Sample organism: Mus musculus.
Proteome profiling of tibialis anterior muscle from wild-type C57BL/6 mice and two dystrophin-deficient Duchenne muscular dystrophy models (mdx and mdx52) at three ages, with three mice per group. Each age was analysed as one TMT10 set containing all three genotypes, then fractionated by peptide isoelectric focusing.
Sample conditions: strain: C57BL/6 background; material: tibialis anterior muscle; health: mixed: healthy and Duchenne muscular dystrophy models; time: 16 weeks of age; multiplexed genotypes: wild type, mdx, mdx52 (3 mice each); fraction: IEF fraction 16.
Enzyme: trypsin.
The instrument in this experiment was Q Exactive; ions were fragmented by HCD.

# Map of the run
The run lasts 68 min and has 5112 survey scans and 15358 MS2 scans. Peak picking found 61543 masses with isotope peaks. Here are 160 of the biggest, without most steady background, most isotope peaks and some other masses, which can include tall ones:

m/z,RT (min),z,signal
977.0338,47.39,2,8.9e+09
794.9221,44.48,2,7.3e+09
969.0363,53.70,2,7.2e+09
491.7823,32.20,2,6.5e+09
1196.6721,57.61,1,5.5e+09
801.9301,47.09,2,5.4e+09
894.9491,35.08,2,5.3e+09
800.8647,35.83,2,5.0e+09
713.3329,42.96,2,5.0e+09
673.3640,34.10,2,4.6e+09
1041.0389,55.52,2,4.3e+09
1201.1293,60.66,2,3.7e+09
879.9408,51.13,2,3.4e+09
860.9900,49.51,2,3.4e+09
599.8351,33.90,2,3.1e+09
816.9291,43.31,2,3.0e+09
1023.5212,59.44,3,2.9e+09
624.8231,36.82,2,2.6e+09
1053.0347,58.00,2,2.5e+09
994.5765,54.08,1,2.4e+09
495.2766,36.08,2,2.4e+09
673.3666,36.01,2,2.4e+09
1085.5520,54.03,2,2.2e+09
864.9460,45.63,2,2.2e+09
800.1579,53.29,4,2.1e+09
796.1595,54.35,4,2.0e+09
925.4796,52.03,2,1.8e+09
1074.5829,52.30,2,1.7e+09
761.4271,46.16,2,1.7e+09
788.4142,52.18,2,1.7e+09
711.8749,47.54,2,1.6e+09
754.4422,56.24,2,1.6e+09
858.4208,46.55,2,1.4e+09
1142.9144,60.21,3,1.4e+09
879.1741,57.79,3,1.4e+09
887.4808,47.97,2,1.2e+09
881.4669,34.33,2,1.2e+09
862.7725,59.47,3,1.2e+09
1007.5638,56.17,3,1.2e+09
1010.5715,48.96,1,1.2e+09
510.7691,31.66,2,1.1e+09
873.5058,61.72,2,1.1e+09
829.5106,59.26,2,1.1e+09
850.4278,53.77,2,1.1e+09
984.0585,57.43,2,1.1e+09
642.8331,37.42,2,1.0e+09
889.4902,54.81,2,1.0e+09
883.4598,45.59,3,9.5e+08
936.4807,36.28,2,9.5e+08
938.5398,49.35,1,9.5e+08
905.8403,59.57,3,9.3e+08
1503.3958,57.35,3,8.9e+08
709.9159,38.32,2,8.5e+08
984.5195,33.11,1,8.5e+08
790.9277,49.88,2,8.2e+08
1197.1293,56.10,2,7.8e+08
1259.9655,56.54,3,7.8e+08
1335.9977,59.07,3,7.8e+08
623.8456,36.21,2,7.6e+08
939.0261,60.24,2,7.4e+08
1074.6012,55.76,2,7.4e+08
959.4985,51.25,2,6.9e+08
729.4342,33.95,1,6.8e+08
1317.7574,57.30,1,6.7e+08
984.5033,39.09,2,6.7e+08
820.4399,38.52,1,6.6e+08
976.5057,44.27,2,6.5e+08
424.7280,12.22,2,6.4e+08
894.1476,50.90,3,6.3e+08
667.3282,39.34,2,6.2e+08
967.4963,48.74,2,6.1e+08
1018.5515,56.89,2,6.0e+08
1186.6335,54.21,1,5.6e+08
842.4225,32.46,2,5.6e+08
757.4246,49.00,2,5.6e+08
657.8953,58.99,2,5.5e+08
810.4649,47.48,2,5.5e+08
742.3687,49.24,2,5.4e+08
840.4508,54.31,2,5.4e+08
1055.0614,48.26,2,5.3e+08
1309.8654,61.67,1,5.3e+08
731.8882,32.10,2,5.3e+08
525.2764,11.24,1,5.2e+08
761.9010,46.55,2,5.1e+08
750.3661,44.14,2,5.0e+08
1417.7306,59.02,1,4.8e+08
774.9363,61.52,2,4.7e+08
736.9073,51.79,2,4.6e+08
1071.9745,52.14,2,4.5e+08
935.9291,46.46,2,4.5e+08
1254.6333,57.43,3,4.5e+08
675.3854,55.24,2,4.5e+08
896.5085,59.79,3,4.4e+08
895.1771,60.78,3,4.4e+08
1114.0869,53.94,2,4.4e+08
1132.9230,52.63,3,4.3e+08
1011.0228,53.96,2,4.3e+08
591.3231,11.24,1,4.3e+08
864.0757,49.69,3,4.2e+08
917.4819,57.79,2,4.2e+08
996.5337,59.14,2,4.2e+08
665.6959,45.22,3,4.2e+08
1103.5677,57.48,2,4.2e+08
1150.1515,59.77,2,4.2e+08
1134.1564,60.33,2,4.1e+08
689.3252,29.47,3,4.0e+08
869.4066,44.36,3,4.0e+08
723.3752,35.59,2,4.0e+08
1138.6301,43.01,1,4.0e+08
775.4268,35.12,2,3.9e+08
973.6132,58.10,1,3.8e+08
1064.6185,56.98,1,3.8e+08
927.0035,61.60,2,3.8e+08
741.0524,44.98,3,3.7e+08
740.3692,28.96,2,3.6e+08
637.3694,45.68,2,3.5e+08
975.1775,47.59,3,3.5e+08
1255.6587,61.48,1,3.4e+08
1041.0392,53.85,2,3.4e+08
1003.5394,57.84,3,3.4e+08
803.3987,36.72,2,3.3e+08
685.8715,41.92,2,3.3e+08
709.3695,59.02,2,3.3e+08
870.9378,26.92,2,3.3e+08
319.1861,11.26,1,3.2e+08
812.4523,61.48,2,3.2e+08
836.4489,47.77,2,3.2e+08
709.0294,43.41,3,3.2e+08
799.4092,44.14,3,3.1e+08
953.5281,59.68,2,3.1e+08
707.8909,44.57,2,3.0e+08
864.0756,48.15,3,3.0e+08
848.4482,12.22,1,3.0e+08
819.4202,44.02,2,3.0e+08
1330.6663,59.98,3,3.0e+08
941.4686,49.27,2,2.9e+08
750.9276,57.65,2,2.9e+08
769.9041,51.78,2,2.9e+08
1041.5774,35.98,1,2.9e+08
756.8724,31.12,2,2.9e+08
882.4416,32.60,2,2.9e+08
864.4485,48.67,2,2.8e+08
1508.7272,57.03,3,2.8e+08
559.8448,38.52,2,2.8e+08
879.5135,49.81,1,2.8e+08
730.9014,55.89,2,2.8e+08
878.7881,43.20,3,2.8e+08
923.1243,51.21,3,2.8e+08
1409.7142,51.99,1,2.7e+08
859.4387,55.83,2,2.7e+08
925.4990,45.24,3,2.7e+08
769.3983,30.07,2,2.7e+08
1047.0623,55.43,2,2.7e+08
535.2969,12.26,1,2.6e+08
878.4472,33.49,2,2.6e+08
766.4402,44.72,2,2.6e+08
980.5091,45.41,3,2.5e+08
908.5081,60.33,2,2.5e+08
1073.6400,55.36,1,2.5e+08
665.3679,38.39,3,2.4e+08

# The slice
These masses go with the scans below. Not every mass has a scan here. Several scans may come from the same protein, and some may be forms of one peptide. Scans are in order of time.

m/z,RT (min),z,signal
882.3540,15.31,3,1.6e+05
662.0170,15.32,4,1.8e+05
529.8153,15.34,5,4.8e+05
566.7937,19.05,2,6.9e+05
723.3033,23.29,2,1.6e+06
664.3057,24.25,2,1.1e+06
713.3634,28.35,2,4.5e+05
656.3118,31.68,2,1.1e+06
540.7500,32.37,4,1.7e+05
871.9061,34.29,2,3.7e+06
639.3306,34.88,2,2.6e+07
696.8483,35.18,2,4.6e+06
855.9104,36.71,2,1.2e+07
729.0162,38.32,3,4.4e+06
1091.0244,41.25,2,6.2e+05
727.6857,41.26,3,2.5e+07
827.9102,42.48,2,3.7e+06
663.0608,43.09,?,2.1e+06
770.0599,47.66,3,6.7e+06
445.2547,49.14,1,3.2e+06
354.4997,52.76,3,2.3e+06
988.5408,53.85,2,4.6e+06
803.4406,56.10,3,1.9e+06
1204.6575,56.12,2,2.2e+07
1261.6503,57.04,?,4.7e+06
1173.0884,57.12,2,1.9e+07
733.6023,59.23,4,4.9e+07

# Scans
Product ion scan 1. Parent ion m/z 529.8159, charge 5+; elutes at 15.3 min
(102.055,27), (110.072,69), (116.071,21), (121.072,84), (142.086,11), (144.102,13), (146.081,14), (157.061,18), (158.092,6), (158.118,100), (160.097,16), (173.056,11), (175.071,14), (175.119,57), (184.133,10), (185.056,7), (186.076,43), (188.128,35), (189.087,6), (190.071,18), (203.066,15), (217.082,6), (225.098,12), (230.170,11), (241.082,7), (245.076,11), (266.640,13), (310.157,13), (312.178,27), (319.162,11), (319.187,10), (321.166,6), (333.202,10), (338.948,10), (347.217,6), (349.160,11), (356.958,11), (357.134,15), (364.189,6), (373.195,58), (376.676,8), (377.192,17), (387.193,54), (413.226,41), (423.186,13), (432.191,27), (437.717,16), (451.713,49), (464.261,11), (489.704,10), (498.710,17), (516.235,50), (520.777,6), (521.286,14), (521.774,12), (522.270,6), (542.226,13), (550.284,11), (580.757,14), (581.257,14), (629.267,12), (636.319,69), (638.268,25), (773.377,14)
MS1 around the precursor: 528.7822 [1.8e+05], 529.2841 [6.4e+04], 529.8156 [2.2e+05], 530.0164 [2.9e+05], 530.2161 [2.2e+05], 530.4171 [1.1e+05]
Best hit: [+229.1629]-YQDHEEEDDGDSDEDSHTHR
Estimated probability: 99%
Lower-ranked matches: none in contention
Fragment ions:
636.319,b3
110.072,imm H
175.119,y1
387.193,b4 2+
516.235,b6 2+
451.713,b5 2+
413.226,y3
102.055,imm E
312.178,y2
432.191,y7-H2O 2+
638.268,b8 2+
498.710,y8 2+
203.066,internal DS
581.257,b7 2+ isotope
175.071,internal DS-CO
580.757,b7 2+
773.377,b4
310.157,y5-H2O 2+
542.226,y9 2+
266.640,y4-H2O 2+
225.098,internal SH
629.267,b8-H2O 2+
173.056,internal DG
319.162,y5 2+
550.284,y4
230.170,tag ion
245.076,internal ED
489.704,y8-H2O 2+
376.676,y6 2+
185.056,internal DS-H2O
158.092,y1-NH3
217.082,internal ED-CO

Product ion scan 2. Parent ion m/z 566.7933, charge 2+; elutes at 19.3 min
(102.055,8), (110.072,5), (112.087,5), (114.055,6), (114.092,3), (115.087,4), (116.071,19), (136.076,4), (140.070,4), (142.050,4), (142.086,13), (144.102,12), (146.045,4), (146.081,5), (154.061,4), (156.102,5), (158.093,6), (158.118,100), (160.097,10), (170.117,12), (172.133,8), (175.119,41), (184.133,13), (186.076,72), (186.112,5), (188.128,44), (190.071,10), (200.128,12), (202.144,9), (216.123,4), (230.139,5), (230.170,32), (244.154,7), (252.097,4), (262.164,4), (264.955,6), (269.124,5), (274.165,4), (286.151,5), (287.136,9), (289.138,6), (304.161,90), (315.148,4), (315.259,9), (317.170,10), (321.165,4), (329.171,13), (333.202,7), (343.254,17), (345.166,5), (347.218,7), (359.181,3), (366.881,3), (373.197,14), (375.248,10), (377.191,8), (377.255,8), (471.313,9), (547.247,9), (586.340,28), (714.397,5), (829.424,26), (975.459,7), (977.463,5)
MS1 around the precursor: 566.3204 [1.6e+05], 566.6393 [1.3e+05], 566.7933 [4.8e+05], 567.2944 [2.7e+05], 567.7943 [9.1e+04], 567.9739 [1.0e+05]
Best hit: [+229.1629]-LQDQDER
Estimated probability: 99%
Lower-ranked matches: none in contention
Fragment ions:
304.161,y2
175.119,y1
230.170,tag ion
586.340,b3
829.424,b5
343.254,b1
547.247,y4
287.136,y2-NH3
315.259,a1
471.313,b2
102.055,imm E
158.093,y1-NH3
112.087,imm R-NH3
286.151,y2-H2O
714.397,b4

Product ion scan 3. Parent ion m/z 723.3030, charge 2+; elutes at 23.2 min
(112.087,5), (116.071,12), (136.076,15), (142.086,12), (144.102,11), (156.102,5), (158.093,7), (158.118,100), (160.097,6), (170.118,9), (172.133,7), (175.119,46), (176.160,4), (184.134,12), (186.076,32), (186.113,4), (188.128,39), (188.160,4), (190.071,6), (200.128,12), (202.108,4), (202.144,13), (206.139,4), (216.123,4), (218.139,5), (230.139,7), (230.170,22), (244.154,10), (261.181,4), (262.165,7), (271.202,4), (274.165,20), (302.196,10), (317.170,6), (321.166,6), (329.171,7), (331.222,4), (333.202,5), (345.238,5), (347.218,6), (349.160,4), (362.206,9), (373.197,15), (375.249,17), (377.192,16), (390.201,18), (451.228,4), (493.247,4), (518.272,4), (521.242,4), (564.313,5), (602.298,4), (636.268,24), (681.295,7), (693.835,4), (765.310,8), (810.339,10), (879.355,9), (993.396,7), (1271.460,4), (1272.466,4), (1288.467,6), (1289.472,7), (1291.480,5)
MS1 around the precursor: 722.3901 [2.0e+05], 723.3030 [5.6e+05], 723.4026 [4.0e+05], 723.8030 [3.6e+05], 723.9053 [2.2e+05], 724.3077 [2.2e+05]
Best hit: [+229.1629]-C[+57.0215]MDENNYDR
Estimated probability: 99%
Lower-ranked matches: none in contention
Fragment ions:
175.119,y1
636.268,b3
230.170,tag ion
390.201,b1
136.076,imm Y
810.339,y6
879.355,b5
362.206,a1
765.310,b4
158.093,y1-NH3
993.396,b6
681.295,y5
112.087,imm R-NH3
493.247,a2
521.242,b2

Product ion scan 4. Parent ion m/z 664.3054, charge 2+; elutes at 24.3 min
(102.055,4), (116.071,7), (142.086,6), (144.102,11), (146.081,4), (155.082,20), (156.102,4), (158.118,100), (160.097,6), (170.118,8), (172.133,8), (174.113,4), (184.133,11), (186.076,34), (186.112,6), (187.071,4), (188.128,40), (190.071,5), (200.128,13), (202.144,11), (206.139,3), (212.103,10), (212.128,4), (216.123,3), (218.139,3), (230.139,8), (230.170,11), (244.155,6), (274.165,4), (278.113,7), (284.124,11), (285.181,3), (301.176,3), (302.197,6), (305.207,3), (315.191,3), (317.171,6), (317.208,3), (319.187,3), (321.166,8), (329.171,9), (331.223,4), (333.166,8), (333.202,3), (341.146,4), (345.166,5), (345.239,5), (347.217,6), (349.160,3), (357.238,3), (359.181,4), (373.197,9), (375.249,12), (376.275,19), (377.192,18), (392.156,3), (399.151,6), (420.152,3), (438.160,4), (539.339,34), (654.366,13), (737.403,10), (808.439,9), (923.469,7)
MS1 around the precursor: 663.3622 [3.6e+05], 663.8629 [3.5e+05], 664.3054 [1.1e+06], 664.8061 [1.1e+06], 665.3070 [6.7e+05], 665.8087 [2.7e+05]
Best hit: GPGEDAM[+15.9949]DYK[+229.1629]
Estimated probability: 99%
Lower-ranked matches: none in contention
Fragment ions:
539.339,y2
155.082,b2
376.275,y1
654.366,y3
230.170,tag ion
212.103,b3
737.403,y4-CH4SO
808.439,y5-CH4SO
923.469,y6-CH4SO
438.160,b5-H2O
341.146,b4
102.055,imm E

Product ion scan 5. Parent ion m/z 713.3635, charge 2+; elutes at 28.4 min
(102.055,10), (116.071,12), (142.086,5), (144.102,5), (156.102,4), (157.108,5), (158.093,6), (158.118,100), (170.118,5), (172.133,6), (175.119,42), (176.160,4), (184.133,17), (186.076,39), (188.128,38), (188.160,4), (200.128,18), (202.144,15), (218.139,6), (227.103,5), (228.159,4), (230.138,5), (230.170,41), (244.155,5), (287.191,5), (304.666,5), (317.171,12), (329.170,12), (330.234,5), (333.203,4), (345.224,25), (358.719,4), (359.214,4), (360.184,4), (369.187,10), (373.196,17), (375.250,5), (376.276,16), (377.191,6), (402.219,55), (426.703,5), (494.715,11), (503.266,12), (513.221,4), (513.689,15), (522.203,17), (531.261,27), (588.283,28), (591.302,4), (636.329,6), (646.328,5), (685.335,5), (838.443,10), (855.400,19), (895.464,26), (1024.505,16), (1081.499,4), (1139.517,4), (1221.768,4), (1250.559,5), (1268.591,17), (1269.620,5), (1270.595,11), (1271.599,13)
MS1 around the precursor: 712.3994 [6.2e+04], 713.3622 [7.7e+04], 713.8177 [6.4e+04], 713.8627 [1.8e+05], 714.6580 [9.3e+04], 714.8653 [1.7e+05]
Best hit: [+229.1629]-GDEGPP[+15.9949]GPEGLR
Estimated probability: 70%
Lower-ranked matches: none in contention
Fragment ions:
402.219,b2
175.119,y1
230.170,tag ion
588.283,b4
531.261,b3
895.464,y9
345.224,y3
855.400,b7
1024.505,y10
503.266,a3
102.055,imm E
838.443,y8
158.093,y1-NH3
287.191,b1
157.108,y1-H2O
685.335,b5
1081.499,b9

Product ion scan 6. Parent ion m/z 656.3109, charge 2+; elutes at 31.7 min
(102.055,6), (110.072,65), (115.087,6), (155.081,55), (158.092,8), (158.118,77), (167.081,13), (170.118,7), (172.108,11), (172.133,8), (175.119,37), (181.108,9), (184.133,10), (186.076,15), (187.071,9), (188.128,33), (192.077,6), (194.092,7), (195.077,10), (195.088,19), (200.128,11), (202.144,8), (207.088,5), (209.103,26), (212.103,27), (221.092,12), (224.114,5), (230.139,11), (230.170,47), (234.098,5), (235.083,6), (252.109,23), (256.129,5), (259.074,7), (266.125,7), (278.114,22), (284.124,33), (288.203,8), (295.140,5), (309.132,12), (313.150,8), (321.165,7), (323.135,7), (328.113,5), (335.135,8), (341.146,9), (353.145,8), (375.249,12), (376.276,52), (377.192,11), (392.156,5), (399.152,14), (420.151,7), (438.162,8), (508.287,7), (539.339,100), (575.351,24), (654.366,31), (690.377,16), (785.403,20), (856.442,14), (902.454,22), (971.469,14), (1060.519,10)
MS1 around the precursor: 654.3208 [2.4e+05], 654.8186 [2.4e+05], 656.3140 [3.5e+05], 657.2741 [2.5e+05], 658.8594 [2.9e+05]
Compared with scan 4, this peptide measures about 15.99 Da lighter. Recurring here: scan 4's b2, b3, b4, y1, y2 and y3.
Best hit: GPGEDAMDYK[+229.1629]
Estimated probability: 99%
Lower-ranked matches: none in contention
Fragment ions:
539.339,y2
155.081,b2
376.276,y1
230.170,tag ion
284.124,internal PGE
654.366,y3
212.103,b3
785.403,y4
856.442,y5
399.152,internal PGED
971.469,y6
341.146,b4
438.162,b5-H2O
313.150,a4
194.092,b3-H2O
323.135,b4-H2O
102.055,imm E

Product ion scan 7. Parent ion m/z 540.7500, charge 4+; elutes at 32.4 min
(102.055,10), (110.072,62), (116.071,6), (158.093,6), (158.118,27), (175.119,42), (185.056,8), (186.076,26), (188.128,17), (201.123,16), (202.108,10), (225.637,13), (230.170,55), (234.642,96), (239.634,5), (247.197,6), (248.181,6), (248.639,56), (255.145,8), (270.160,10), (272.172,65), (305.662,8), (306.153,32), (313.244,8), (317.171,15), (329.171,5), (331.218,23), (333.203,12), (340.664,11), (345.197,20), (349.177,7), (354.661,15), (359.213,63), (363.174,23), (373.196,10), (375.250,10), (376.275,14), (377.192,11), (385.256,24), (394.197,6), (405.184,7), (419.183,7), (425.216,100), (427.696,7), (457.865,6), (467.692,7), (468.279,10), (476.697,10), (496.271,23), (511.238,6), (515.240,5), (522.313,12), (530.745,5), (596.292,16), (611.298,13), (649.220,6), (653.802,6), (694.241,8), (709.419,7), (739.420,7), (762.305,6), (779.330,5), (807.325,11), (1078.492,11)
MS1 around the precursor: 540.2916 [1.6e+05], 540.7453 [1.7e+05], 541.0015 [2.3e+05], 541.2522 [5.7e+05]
Best hit: [+229.1629]-EHDNEDLGDSAEN[-17.0265]HLPR
Estimated probability: 70%
Lower-ranked matches: none in contention
Fragment ions:
272.172,y2
359.213,b1
110.072,imm H
248.639,b2 2+
230.170,tag ion
175.119,y1
306.153,b3 2+
385.256,y3
363.174,b4 2+
331.218,a1
496.271,b2
596.292,y11 2+
354.661,b4-NH3 2+
611.298,b3
522.313,y4
1078.492,y10
476.697,b6-NH3 2+
468.279,a2
102.055,imm E
255.145,y2-NH3
419.183,b5-NH3 2+
427.696,b5 2+
653.802,y12 2+
511.238,y9 2+
158.093,y1-NH3
239.634,b2-H2O 2+
530.745,y10-H2O 2+

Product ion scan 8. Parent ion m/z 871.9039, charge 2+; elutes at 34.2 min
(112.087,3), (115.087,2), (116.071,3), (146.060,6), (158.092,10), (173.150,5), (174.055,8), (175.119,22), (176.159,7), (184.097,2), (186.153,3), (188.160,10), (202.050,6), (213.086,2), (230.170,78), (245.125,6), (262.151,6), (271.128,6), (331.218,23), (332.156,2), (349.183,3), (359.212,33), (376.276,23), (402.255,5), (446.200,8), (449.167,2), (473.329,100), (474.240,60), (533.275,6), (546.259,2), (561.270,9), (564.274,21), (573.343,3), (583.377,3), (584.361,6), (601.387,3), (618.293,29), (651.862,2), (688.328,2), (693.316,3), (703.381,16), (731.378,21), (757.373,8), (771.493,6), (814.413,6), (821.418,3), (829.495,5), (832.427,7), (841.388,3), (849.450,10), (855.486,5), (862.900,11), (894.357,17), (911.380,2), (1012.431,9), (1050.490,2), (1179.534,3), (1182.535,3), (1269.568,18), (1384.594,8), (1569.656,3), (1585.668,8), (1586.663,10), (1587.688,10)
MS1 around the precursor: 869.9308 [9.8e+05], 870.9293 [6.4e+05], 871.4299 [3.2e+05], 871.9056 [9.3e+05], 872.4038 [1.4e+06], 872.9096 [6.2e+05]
Best hit: [+229.1629]-EDSGITW[+31.9898]ETNSSR
Estimated probability: 90%
Lower-ranked matches: none in contention
Fragment ions:
230.170,tag ion
474.240,b2
359.212,b1
618.293,b4
331.218,a1
175.119,y1
731.378,b5
564.274,y5
1269.568,y11
894.357,y7-NH3
703.381,a5
862.900,parent-H2O 2+
158.092,y1-NH3
1012.431,y8
561.270,b3
446.200,y4-NH3
1384.594,y12
832.427,b6
262.151,y2
814.413,b6-H2O
533.275,a3
245.125,y2-NH3
1179.534,b8
112.087,imm R-NH3
1182.535,y10
693.316,y6
349.183,y3
332.156,y3-NH3
911.380,y7
546.259,y5-H2O
1050.490,b7
449.167,internal TW[+31.9898]E

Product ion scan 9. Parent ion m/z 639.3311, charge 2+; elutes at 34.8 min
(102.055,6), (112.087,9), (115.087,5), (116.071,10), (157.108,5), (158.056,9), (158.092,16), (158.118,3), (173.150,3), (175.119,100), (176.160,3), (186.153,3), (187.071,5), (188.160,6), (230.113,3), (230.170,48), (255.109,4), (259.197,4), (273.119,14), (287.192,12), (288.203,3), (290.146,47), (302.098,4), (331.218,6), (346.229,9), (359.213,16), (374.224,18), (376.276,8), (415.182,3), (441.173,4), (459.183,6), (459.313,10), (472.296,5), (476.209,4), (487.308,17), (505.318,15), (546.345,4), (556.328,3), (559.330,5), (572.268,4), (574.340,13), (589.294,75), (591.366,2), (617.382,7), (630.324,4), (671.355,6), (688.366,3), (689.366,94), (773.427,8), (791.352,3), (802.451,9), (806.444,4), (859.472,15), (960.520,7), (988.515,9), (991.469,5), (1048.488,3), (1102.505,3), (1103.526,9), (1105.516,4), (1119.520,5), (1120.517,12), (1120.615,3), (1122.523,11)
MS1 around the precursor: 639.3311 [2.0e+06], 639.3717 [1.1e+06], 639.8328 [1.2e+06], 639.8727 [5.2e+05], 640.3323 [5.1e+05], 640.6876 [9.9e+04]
Best hit: [+229.1629]-GSLSDLGEDR
Estimated probability: 99%
Lower-ranked matches: none in contention
Fragment ions:
175.119,y1
689.366,b5
589.294,y5
230.170,tag ion
290.146,y2
374.224,b2
487.308,b3
158.092,y1-NH3
859.472,b7
273.119,y2-NH3
574.340,b4
287.192,b1
459.313,a3
112.087,imm R-NH3
346.229,a2
802.451,b6
988.515,b8
960.520,a8
671.355,b5-H2O
102.055,imm E
459.183,y4-NH3
187.071,internal GE
991.469,y9
157.108,y1-H2O
302.098,internal GED
630.324,parent-H2O 2+
546.345,a4
476.209,y4
259.197,a1
572.268,y5-NH3
556.328,b4-H2O
791.352,y7
415.182,internal DLGE

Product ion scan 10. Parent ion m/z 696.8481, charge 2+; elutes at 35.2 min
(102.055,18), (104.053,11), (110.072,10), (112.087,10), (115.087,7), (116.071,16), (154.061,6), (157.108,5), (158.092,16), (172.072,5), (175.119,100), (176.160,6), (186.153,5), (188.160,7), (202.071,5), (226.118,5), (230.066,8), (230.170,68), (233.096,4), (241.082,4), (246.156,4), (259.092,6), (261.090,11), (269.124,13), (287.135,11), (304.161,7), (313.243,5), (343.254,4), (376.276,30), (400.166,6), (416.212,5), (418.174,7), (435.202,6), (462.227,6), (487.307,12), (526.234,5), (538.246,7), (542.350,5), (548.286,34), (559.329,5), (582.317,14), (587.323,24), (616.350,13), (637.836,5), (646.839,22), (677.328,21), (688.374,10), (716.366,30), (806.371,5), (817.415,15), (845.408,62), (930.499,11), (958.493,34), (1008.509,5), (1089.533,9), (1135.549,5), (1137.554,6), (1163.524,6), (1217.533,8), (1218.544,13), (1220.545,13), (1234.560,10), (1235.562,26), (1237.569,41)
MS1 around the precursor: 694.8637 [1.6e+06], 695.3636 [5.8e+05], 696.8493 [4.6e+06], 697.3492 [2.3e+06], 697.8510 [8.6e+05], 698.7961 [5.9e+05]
Best hit: [+229.1629]-EK[+100.0160]EELMER
Estimated probability: 90%
Lower-ranked matches: none in contention
Fragment ions:
175.119,y1
230.170,tag ion
845.408,b4
548.286,y4
958.493,b5
716.366,b3
587.323,b2
677.328,y5
102.055,imm E
158.092,y1-NH3
817.415,a4
287.135,y2-NH3
104.053,imm M
930.499,a5
261.090,internal ME
688.374,a3
112.087,imm R-NH3
1089.533,b6
418.174,y3-NH3
304.161,y2
259.092,internal EE
435.202,y3
559.329,a2
806.371,y6
157.108,y1-H2O
233.096,internal ME-CO
241.082,internal EE-H2O

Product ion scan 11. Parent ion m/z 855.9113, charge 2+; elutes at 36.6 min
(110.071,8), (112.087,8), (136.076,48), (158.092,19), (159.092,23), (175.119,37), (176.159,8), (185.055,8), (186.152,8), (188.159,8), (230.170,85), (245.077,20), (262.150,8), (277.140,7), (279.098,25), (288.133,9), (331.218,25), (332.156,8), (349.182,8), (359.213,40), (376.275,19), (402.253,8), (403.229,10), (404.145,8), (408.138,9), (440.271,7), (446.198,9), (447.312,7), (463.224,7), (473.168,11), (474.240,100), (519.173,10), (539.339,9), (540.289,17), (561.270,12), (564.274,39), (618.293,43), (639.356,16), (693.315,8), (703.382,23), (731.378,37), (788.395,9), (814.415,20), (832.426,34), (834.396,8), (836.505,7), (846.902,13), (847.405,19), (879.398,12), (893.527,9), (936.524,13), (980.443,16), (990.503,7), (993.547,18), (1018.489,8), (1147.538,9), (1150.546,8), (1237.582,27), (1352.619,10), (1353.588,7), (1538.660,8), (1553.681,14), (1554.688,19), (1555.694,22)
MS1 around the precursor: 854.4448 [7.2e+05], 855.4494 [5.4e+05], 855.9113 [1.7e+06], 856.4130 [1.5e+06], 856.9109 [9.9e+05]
Compared with scan 8, this peptide measures about 31.99 Da lighter. Recurring here: that scan's b4, b5, b6, y1, y2, y3, y5 and y6. Shifted by that mass: scan 8's b8 to 1147.538, y7 to 879.398, y8 to 980.443, y10 to 1150.546, y11 to 1237.582.
Best hit: [+229.1629]-EDSGITWETNSSR
Estimated probability: 99%
Lower-ranked matches: none in contention
Fragment ions:
474.240,b2
230.170,tag ion
618.293,b4
359.213,b1
564.274,y5
731.378,b5
175.119,y1
832.426,b6
1237.582,y11
331.218,a1
703.382,a5
159.092,imm W
814.415,b6-H2O
847.405,parent-NH3 2+
158.092,y1-NH3
980.443,y8
846.902,parent-H2O 2+
879.398,y7
561.270,b3
1352.619,y12
288.133,internal TW
446.198,y4-NH3
1147.538,b8
112.087,imm R-NH3
1150.546,y10
693.315,y6
262.150,y2
332.156,y3-NH3
349.182,y3
463.224,y4

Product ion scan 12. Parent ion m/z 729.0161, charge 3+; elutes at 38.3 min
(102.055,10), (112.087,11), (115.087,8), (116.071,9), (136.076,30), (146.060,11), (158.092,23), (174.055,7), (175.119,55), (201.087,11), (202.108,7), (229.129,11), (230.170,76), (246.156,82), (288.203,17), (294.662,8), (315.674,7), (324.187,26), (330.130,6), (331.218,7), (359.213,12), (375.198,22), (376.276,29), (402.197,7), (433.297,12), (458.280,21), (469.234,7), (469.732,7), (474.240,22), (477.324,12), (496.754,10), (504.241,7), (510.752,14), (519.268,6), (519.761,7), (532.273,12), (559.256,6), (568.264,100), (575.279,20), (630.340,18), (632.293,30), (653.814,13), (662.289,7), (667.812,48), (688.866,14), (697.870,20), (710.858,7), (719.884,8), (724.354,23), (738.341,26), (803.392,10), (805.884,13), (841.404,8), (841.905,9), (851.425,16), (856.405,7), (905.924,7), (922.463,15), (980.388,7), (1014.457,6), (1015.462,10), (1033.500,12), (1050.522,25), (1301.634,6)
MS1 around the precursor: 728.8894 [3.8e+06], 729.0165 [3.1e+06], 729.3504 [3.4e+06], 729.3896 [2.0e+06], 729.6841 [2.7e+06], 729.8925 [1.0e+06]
Best hit: [+229.1629]-EDRW[+3.9949]AEDQALYAEEAR
Estimated probability: 90%
Lower-ranked matches: none in contention
Fragment ions:
568.264,b7 2+
246.156,y2
230.170,tag ion
175.119,y1
667.812,b9 2+
136.076,imm Y
632.293,b8 2+
738.341,y6
1050.522,y9
158.092,y1-NH3
724.354,b10 2+
375.198,y3
474.240,b2
575.279,y5
630.340,b3
851.425,y7
922.463,y8
510.752,b6 2+
805.884,b11 2+
1033.500,y9-NH3
359.213,b1
201.087,internal AE
229.129,y2-NH3
112.087,imm R-NH3
102.055,imm E
803.392,b4-NH3
841.905,b12 2+ isotope
841.404,b12 2+
331.218,a1
856.405,y14 2+
905.924,b13 2+
402.197,b4-NH3 2+
315.674,b3 2+
504.241,y4
330.130,internal AEE
559.256,b7-H2O 2+

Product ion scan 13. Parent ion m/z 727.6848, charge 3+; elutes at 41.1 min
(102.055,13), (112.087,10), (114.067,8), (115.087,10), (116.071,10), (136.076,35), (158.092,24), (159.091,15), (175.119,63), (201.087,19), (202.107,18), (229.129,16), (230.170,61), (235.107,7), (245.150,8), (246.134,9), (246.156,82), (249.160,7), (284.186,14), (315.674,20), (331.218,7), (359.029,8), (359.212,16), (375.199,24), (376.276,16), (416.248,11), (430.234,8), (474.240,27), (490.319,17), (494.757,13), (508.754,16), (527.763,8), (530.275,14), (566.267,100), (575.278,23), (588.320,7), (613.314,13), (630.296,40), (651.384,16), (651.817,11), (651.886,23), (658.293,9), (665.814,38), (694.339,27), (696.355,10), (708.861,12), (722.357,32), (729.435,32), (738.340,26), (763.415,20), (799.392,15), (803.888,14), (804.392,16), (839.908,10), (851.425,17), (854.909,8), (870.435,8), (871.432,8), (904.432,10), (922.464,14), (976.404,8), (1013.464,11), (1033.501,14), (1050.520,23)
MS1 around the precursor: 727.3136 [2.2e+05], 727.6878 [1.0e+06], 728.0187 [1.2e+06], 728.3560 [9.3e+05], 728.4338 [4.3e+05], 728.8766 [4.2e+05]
Compared with scan 12, the neutral mass is about 3.99 Da lighter. Recurring here: that scan's y1, y2, y3, y5, y6, y7, y8 and y9. Shifted by that mass, divided by the ion's charge: that scan's b6 2+ to 508.754, b7 2+ to 566.267, b8 2+ to 630.296, b9 2+ to 665.814, b10 2+ to 722.357.
Best hit: [+229.1629]-EDRWAEDQALYAEEAR
Estimated probability: 99%
Lower-ranked matches: none in contention
Fragment ions:
566.267,b7 2+
246.156,y2
175.119,y1
230.170,tag ion
630.296,b8 2+
665.814,b9 2+
136.076,imm Y
722.357,b10 2+
474.240,b2
738.340,y6
158.092,y1-NH3
375.199,y3
1050.520,y9
575.278,y5
315.674,b3 2+
201.087,internal AE
851.425,y7
229.129,y2-NH3
359.212,b1
508.754,b6 2+
804.392,b11 2+ isotope
159.091,imm W
799.392,b4-NH3
1033.501,y9-NH3
922.464,y8
803.888,b11 2+
102.055,imm E
613.314,b3-NH3
112.087,imm R-NH3
871.432,b5-NH3 isotope
870.435,b5-NH3
235.107,internal YA
331.218,a1

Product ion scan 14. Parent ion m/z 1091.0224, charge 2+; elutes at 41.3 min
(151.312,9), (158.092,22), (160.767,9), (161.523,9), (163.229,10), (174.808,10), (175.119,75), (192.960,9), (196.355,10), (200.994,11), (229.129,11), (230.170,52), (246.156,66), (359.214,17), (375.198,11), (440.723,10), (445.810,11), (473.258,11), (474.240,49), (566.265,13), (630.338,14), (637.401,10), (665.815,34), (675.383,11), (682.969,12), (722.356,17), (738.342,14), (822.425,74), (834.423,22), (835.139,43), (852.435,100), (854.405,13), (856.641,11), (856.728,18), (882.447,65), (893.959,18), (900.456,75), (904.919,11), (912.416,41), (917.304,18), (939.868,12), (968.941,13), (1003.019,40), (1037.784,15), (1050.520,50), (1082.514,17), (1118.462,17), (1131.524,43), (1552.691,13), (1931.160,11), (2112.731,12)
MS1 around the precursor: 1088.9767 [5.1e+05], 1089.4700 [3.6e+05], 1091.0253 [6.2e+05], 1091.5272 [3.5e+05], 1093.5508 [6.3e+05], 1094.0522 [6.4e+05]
Same neutral mass as scan 13, at another charge and at about the same time. Recurring here: scan 13's b2, b9 2+, b10 2+, y1, y2, y3, y6 and y9.
Best hit: [+229.1629]-EDRWAEDQALYAEEAR
Estimated probability: 99%
Lower-ranked matches: none in contention
Fragment ions:
175.119,y1
246.156,y2
230.170,tag ion
1050.520,y9
474.240,b2
1131.524,b7
665.815,b9 2+
158.092,y1-NH3
359.214,b1
1082.514,parent-NH3 2+
722.356,b10 2+
738.342,y6
630.338,b3
854.405,y14 2+
229.129,y2-NH3
375.198,y3

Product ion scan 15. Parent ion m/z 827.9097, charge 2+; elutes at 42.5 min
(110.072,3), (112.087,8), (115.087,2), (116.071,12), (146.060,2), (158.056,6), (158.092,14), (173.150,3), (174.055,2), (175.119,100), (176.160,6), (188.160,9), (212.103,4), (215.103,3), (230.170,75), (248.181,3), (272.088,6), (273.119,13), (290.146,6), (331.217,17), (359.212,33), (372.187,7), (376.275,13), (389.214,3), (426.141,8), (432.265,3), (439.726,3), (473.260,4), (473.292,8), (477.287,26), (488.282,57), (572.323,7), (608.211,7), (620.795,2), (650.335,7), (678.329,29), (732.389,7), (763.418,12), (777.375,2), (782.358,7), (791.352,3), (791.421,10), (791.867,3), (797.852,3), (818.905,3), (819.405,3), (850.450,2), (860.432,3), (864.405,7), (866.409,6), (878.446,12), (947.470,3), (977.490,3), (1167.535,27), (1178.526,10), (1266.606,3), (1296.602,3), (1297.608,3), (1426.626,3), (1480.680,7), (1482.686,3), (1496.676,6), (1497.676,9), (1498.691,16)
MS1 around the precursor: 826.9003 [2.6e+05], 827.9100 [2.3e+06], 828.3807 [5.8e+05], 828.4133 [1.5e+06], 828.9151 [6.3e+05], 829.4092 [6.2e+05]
Best hit: [+229.1629]-ETW[+31.9898]LSSSDVVDR
Estimated probability: 90%
Lower-ranked matches: none in contention
Fragment ions:
175.119,y1
230.170,tag ion
488.282,y4
359.212,b1
678.329,b3
1167.535,b8
331.217,a1
158.092,y1-NH3
273.119,y2-NH3
878.446,b5
763.418,a4
791.421,b4
1178.526,y10-NH3
112.087,imm R-NH3
650.335,a3
372.187,y3-NH3
864.405,y8
290.146,y2
1297.608,y11 isotope
819.405,parent-H2O 2+ isotope
1266.606,b9
1296.602,y11
215.103,internal DV
977.490,y9
818.905,parent-H2O 2+
432.265,a2
389.214,y3
947.470,b6-H2O
860.432,b5-H2O
777.375,y7
850.450,a5

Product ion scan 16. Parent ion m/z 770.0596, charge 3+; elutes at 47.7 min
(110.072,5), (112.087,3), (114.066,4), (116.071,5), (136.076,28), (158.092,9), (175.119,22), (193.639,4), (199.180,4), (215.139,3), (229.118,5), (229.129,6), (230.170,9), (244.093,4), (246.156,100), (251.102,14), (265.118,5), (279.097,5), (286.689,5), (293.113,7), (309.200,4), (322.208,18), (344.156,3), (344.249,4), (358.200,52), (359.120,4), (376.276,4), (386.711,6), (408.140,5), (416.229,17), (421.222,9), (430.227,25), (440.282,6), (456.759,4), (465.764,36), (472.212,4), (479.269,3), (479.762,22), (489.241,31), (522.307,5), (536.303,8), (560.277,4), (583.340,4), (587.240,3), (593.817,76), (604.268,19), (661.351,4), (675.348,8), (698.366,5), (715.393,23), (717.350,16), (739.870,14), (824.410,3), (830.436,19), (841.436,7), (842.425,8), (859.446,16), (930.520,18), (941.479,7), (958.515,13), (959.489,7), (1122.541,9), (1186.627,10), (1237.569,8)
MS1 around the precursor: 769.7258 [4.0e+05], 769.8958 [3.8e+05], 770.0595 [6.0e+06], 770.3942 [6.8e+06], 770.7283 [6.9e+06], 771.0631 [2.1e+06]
Best hit: [+229.1629]-RAE[+14.0157]DGSVIDYELIDQDAR
Estimated probability: 85%
Lower-ranked matches: none in contention
Fragment ions:
246.156,y2
593.817,b9 2+
358.200,b4 2+
489.241,y4
136.076,imm Y
430.227,b6 2+
715.393,b4
479.762,b7 2+
175.119,y1
604.268,y5
830.436,y7
930.520,a7
717.350,y6
859.446,b6
739.870,b11 2+
251.102,internal DY-CO
958.515,b7
1186.627,b9
230.170,tag ion
1122.541,y9
158.092,y1-NH3
421.222,b6-H2O 2+
842.425,b6-NH3
536.303,b8 2+
675.348,b10 2+
1237.569,y10
841.436,b6-H2O
293.113,internal YE
229.129,y2-NH3
386.711,b5 2+
440.282,b2-NH3
698.366,b4-NH3
279.097,internal DY
408.140,internal DYE
229.118,internal ID
265.118,internal YE-CO
359.120,internal DQD
472.212,y4-NH3
583.340,b3-NH3
244.093,internal DQ
193.639,b1 2+
344.156,y3-NH3
112.087,imm R-NH3
587.240,y5-NH3

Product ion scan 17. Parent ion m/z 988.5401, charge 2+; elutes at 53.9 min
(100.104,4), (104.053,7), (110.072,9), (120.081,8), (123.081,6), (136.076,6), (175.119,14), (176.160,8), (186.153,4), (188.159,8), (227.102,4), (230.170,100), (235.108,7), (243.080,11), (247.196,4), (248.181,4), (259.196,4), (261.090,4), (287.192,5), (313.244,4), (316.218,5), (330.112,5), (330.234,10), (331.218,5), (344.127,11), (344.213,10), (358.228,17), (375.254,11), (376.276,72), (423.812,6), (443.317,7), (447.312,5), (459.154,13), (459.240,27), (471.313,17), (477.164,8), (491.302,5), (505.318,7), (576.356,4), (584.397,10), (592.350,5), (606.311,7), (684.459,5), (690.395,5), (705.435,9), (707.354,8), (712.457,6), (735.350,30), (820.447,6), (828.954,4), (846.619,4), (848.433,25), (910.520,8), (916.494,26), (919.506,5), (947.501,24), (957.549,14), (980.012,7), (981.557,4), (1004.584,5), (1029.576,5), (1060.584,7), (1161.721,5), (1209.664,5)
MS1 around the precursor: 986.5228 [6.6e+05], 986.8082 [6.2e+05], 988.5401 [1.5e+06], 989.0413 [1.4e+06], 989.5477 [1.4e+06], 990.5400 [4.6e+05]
Best hit: [+229.1629]-NDFEIVLPENAEK[+229.1629]
Estimated probability: 99%
Lower-ranked matches: none in contention
Fragment ions:
230.170,tag ion
376.276,y1
735.350,b4
459.240,b2
916.494,y6
848.433,b5
947.501,b6
344.213,b1
120.081,imm F
707.354,a4
505.318,y2
606.311,b3
1060.584,b7
690.395,y4
919.506,a6
1029.576,y7
316.218,a1
576.356,y3

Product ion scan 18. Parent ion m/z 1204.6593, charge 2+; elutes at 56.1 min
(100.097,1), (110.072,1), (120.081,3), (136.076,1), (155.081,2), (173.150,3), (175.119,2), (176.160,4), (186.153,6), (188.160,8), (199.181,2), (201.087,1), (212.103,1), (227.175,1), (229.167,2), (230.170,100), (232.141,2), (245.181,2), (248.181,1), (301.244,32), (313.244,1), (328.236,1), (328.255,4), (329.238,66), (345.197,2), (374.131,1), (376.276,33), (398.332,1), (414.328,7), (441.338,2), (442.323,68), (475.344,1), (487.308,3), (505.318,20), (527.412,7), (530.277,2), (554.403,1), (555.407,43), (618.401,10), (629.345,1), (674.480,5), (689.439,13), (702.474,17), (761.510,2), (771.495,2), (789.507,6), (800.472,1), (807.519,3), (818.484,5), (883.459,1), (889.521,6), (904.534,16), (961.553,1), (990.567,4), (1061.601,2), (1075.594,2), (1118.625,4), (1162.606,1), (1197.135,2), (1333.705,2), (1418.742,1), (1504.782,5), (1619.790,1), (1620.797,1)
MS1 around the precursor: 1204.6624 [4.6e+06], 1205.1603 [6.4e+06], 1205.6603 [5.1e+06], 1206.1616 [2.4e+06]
Best hit: [+229.1629]-VLLFSDGNSQGATAEAIEK[+229.1629]
Estimated probability: 99%
Lower-ranked matches: none in contention
Fragment ions:
230.170,tag ion
442.323,b2
329.238,b1
555.407,b3
376.276,y1
301.244,a1
505.318,y2
702.474,b4
904.534,b6
689.439,y4
618.401,y3
527.412,a3
414.328,a2
789.507,b5
889.521,y6
1504.782,y13
818.484,y5
674.480,a4
1118.625,y9
990.567,y7
120.081,imm F
487.308,y2-H2O
1333.705,y11
761.510,a5
1075.594,b8
771.495,b5-H2O
1061.601,y8
199.181,internal LL-CO
201.087,internal AE
374.131,internal SDGN
1418.742,b12
227.175,internal LL
961.553,b7
800.472,y5-H2O

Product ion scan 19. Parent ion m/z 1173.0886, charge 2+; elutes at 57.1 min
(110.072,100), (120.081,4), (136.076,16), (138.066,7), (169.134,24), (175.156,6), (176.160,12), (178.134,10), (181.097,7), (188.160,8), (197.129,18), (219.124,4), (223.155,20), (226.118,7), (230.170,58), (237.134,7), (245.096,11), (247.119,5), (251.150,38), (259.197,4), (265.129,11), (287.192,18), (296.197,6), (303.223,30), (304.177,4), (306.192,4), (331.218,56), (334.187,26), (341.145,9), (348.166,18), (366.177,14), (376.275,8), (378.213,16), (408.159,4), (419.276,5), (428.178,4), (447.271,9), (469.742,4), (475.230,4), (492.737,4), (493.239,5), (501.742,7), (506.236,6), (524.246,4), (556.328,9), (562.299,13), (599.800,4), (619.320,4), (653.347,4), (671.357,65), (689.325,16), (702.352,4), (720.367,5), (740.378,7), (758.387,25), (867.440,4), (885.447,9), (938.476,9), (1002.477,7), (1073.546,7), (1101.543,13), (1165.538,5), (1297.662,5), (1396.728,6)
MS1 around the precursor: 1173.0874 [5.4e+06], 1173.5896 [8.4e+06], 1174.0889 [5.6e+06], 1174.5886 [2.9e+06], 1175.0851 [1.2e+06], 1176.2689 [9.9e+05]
Best hit: [+229.1629]-TPQDSPM[+15.9949]YPVVPVHLDGTF
Estimated probability: 90%
Lower-ranked matches: none in contention
Fragment ions:
110.072,imm H
671.357,b4
230.170,tag ion
331.218,b1
251.150,internal HL
303.223,a1
334.187,internal PVH
758.387,b5
169.134,internal PV-CO
223.155,internal HL-CO
197.129,internal PV
136.076,imm Y
689.325,y6
366.177,internal HLD
562.299,internal PVHLD
1101.543,b8-CH4SO
245.096,internal PM[+15.9949]
341.145,internal PQD
938.476,b7-CH4SO
885.447,y8
556.328,b3
447.271,internal PVHL
740.378,b5-H2O
1002.477,b7
226.118,internal PQ
237.134,internal VH
1396.728,b11-CH4SO
296.197,internal PVV
1297.662,b10-CH4SO
1165.538,b8
428.178,internal PQDS
120.081,imm F
619.320,internal PVHLDG
867.440,y8-H2O
408.159,internal PM[+15.9949]Y
653.347,b4-H2O

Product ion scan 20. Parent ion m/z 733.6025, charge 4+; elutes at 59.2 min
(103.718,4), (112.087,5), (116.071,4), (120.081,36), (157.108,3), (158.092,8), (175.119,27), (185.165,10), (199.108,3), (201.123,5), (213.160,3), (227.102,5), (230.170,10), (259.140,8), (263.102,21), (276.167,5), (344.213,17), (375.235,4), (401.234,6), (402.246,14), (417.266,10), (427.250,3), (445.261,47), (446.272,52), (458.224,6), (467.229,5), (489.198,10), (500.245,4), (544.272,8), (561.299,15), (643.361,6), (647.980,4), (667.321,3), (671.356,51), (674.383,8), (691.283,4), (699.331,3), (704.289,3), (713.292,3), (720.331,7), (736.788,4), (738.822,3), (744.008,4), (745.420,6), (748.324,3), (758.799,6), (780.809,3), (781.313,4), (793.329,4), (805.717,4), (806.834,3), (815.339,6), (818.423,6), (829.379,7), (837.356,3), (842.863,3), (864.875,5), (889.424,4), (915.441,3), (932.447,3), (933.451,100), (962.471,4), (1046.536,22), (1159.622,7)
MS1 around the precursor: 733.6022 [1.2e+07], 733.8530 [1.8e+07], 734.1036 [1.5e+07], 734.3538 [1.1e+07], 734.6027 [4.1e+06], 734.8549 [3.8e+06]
Best hit: not identified

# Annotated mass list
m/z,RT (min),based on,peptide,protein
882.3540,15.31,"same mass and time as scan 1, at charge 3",[+229.1629]-YQDHEEEDDGDSDEDSHTHR,Hrc
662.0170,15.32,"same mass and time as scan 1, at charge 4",[+229.1629]-YQDHEEEDDGDSDEDSHTHR,Hrc
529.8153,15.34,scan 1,[+229.1629]-YQDHEEEDDGDSDEDSHTHR,Hrc
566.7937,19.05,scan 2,[+229.1629]-LQDQDER,Hrc
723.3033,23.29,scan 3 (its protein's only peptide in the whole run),[+229.1629]-C[+57.0215]MDENNYDR,Chchd7 (rests on one peptide)
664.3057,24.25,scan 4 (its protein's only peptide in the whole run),GPGEDAM[+15.9949]DYK[+229.1629],Akt2 (rests on one peptide)
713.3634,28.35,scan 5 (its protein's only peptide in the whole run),[+229.1629]-GDEGPP[+15.9949]GPEGLR (uncertain),"Col6a1, if the peptide is right (rests on one peptide)"
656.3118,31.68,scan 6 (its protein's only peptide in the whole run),GPGEDAMDYK[+229.1629],Akt2 (rests on one peptide)
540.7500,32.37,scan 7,[+229.1629]-EHDNEDLGDSAEN[-17.0265]HLPR (uncertain),"Hrc, if the peptide is right"
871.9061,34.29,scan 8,[+229.1629]-EDSGITW[+31.9898]ETNSSR,Cmya5
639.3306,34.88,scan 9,[+229.1629]-GSLSDLGEDR,Cmya5
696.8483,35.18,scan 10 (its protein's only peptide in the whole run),[+229.1629]-EK[+100.0160]EELMER,Rdx (rests on one peptide)
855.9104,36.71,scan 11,[+229.1629]-EDSGITWETNSSR,Cmya5
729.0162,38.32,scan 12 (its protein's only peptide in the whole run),[+229.1629]-EDRW[+3.9949]AEDQALYAEEAR,Synm (rests on one peptide)
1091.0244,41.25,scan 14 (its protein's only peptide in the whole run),[+229.1629]-EDRWAEDQALYAEEAR,Synm (rests on one peptide)
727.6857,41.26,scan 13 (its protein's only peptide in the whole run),[+229.1629]-EDRWAEDQALYAEEAR,Synm (rests on one peptide)
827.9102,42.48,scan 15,[+229.1629]-ETW[+31.9898]LSSSDVVDR,Cmya5
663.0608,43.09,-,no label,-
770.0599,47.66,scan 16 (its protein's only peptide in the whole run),[+229.1629]-RAE[+14.0157]DGSVIDYELIDQDAR,Anxa2 (rests on one peptide)
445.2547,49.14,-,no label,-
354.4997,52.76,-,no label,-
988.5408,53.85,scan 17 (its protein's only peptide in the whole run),[+229.1629]-NDFEIVLPENAEK[+229.1629],Cdc5l (rests on one peptide)
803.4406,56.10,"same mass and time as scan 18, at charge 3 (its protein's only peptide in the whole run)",[+229.1629]-VLLFSDGNSQGATAEAIEK[+229.1629],Col6a1 (rests on one peptide)
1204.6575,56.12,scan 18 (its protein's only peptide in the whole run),[+229.1629]-VLLFSDGNSQGATAEAIEK[+229.1629],Col6a1 (rests on one peptide)
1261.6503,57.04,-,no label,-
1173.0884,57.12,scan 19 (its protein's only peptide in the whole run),[+229.1629]-TPQDSPM[+15.9949]YPVVPVHLDGTF,Ear1 (or a close relative) (rests on one peptide)
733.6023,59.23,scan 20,no label,-

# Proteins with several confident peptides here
- Scans 1 and 2: 2 peptides of Histidine rich calcium binding protein (Hrc, G5E8J6). These scans cover residues 238-257 and 486-492 of its 738 residues. Scan 7 may belong here too.
- Scans 8, 9, 11 and 15: 3 peptides of Cardiomyopathy-associated protein 5 (Cmya5, Q70KF4). These scans cover residues 79-91, 2164-2175 and 2206-2215 of its 3739 residues.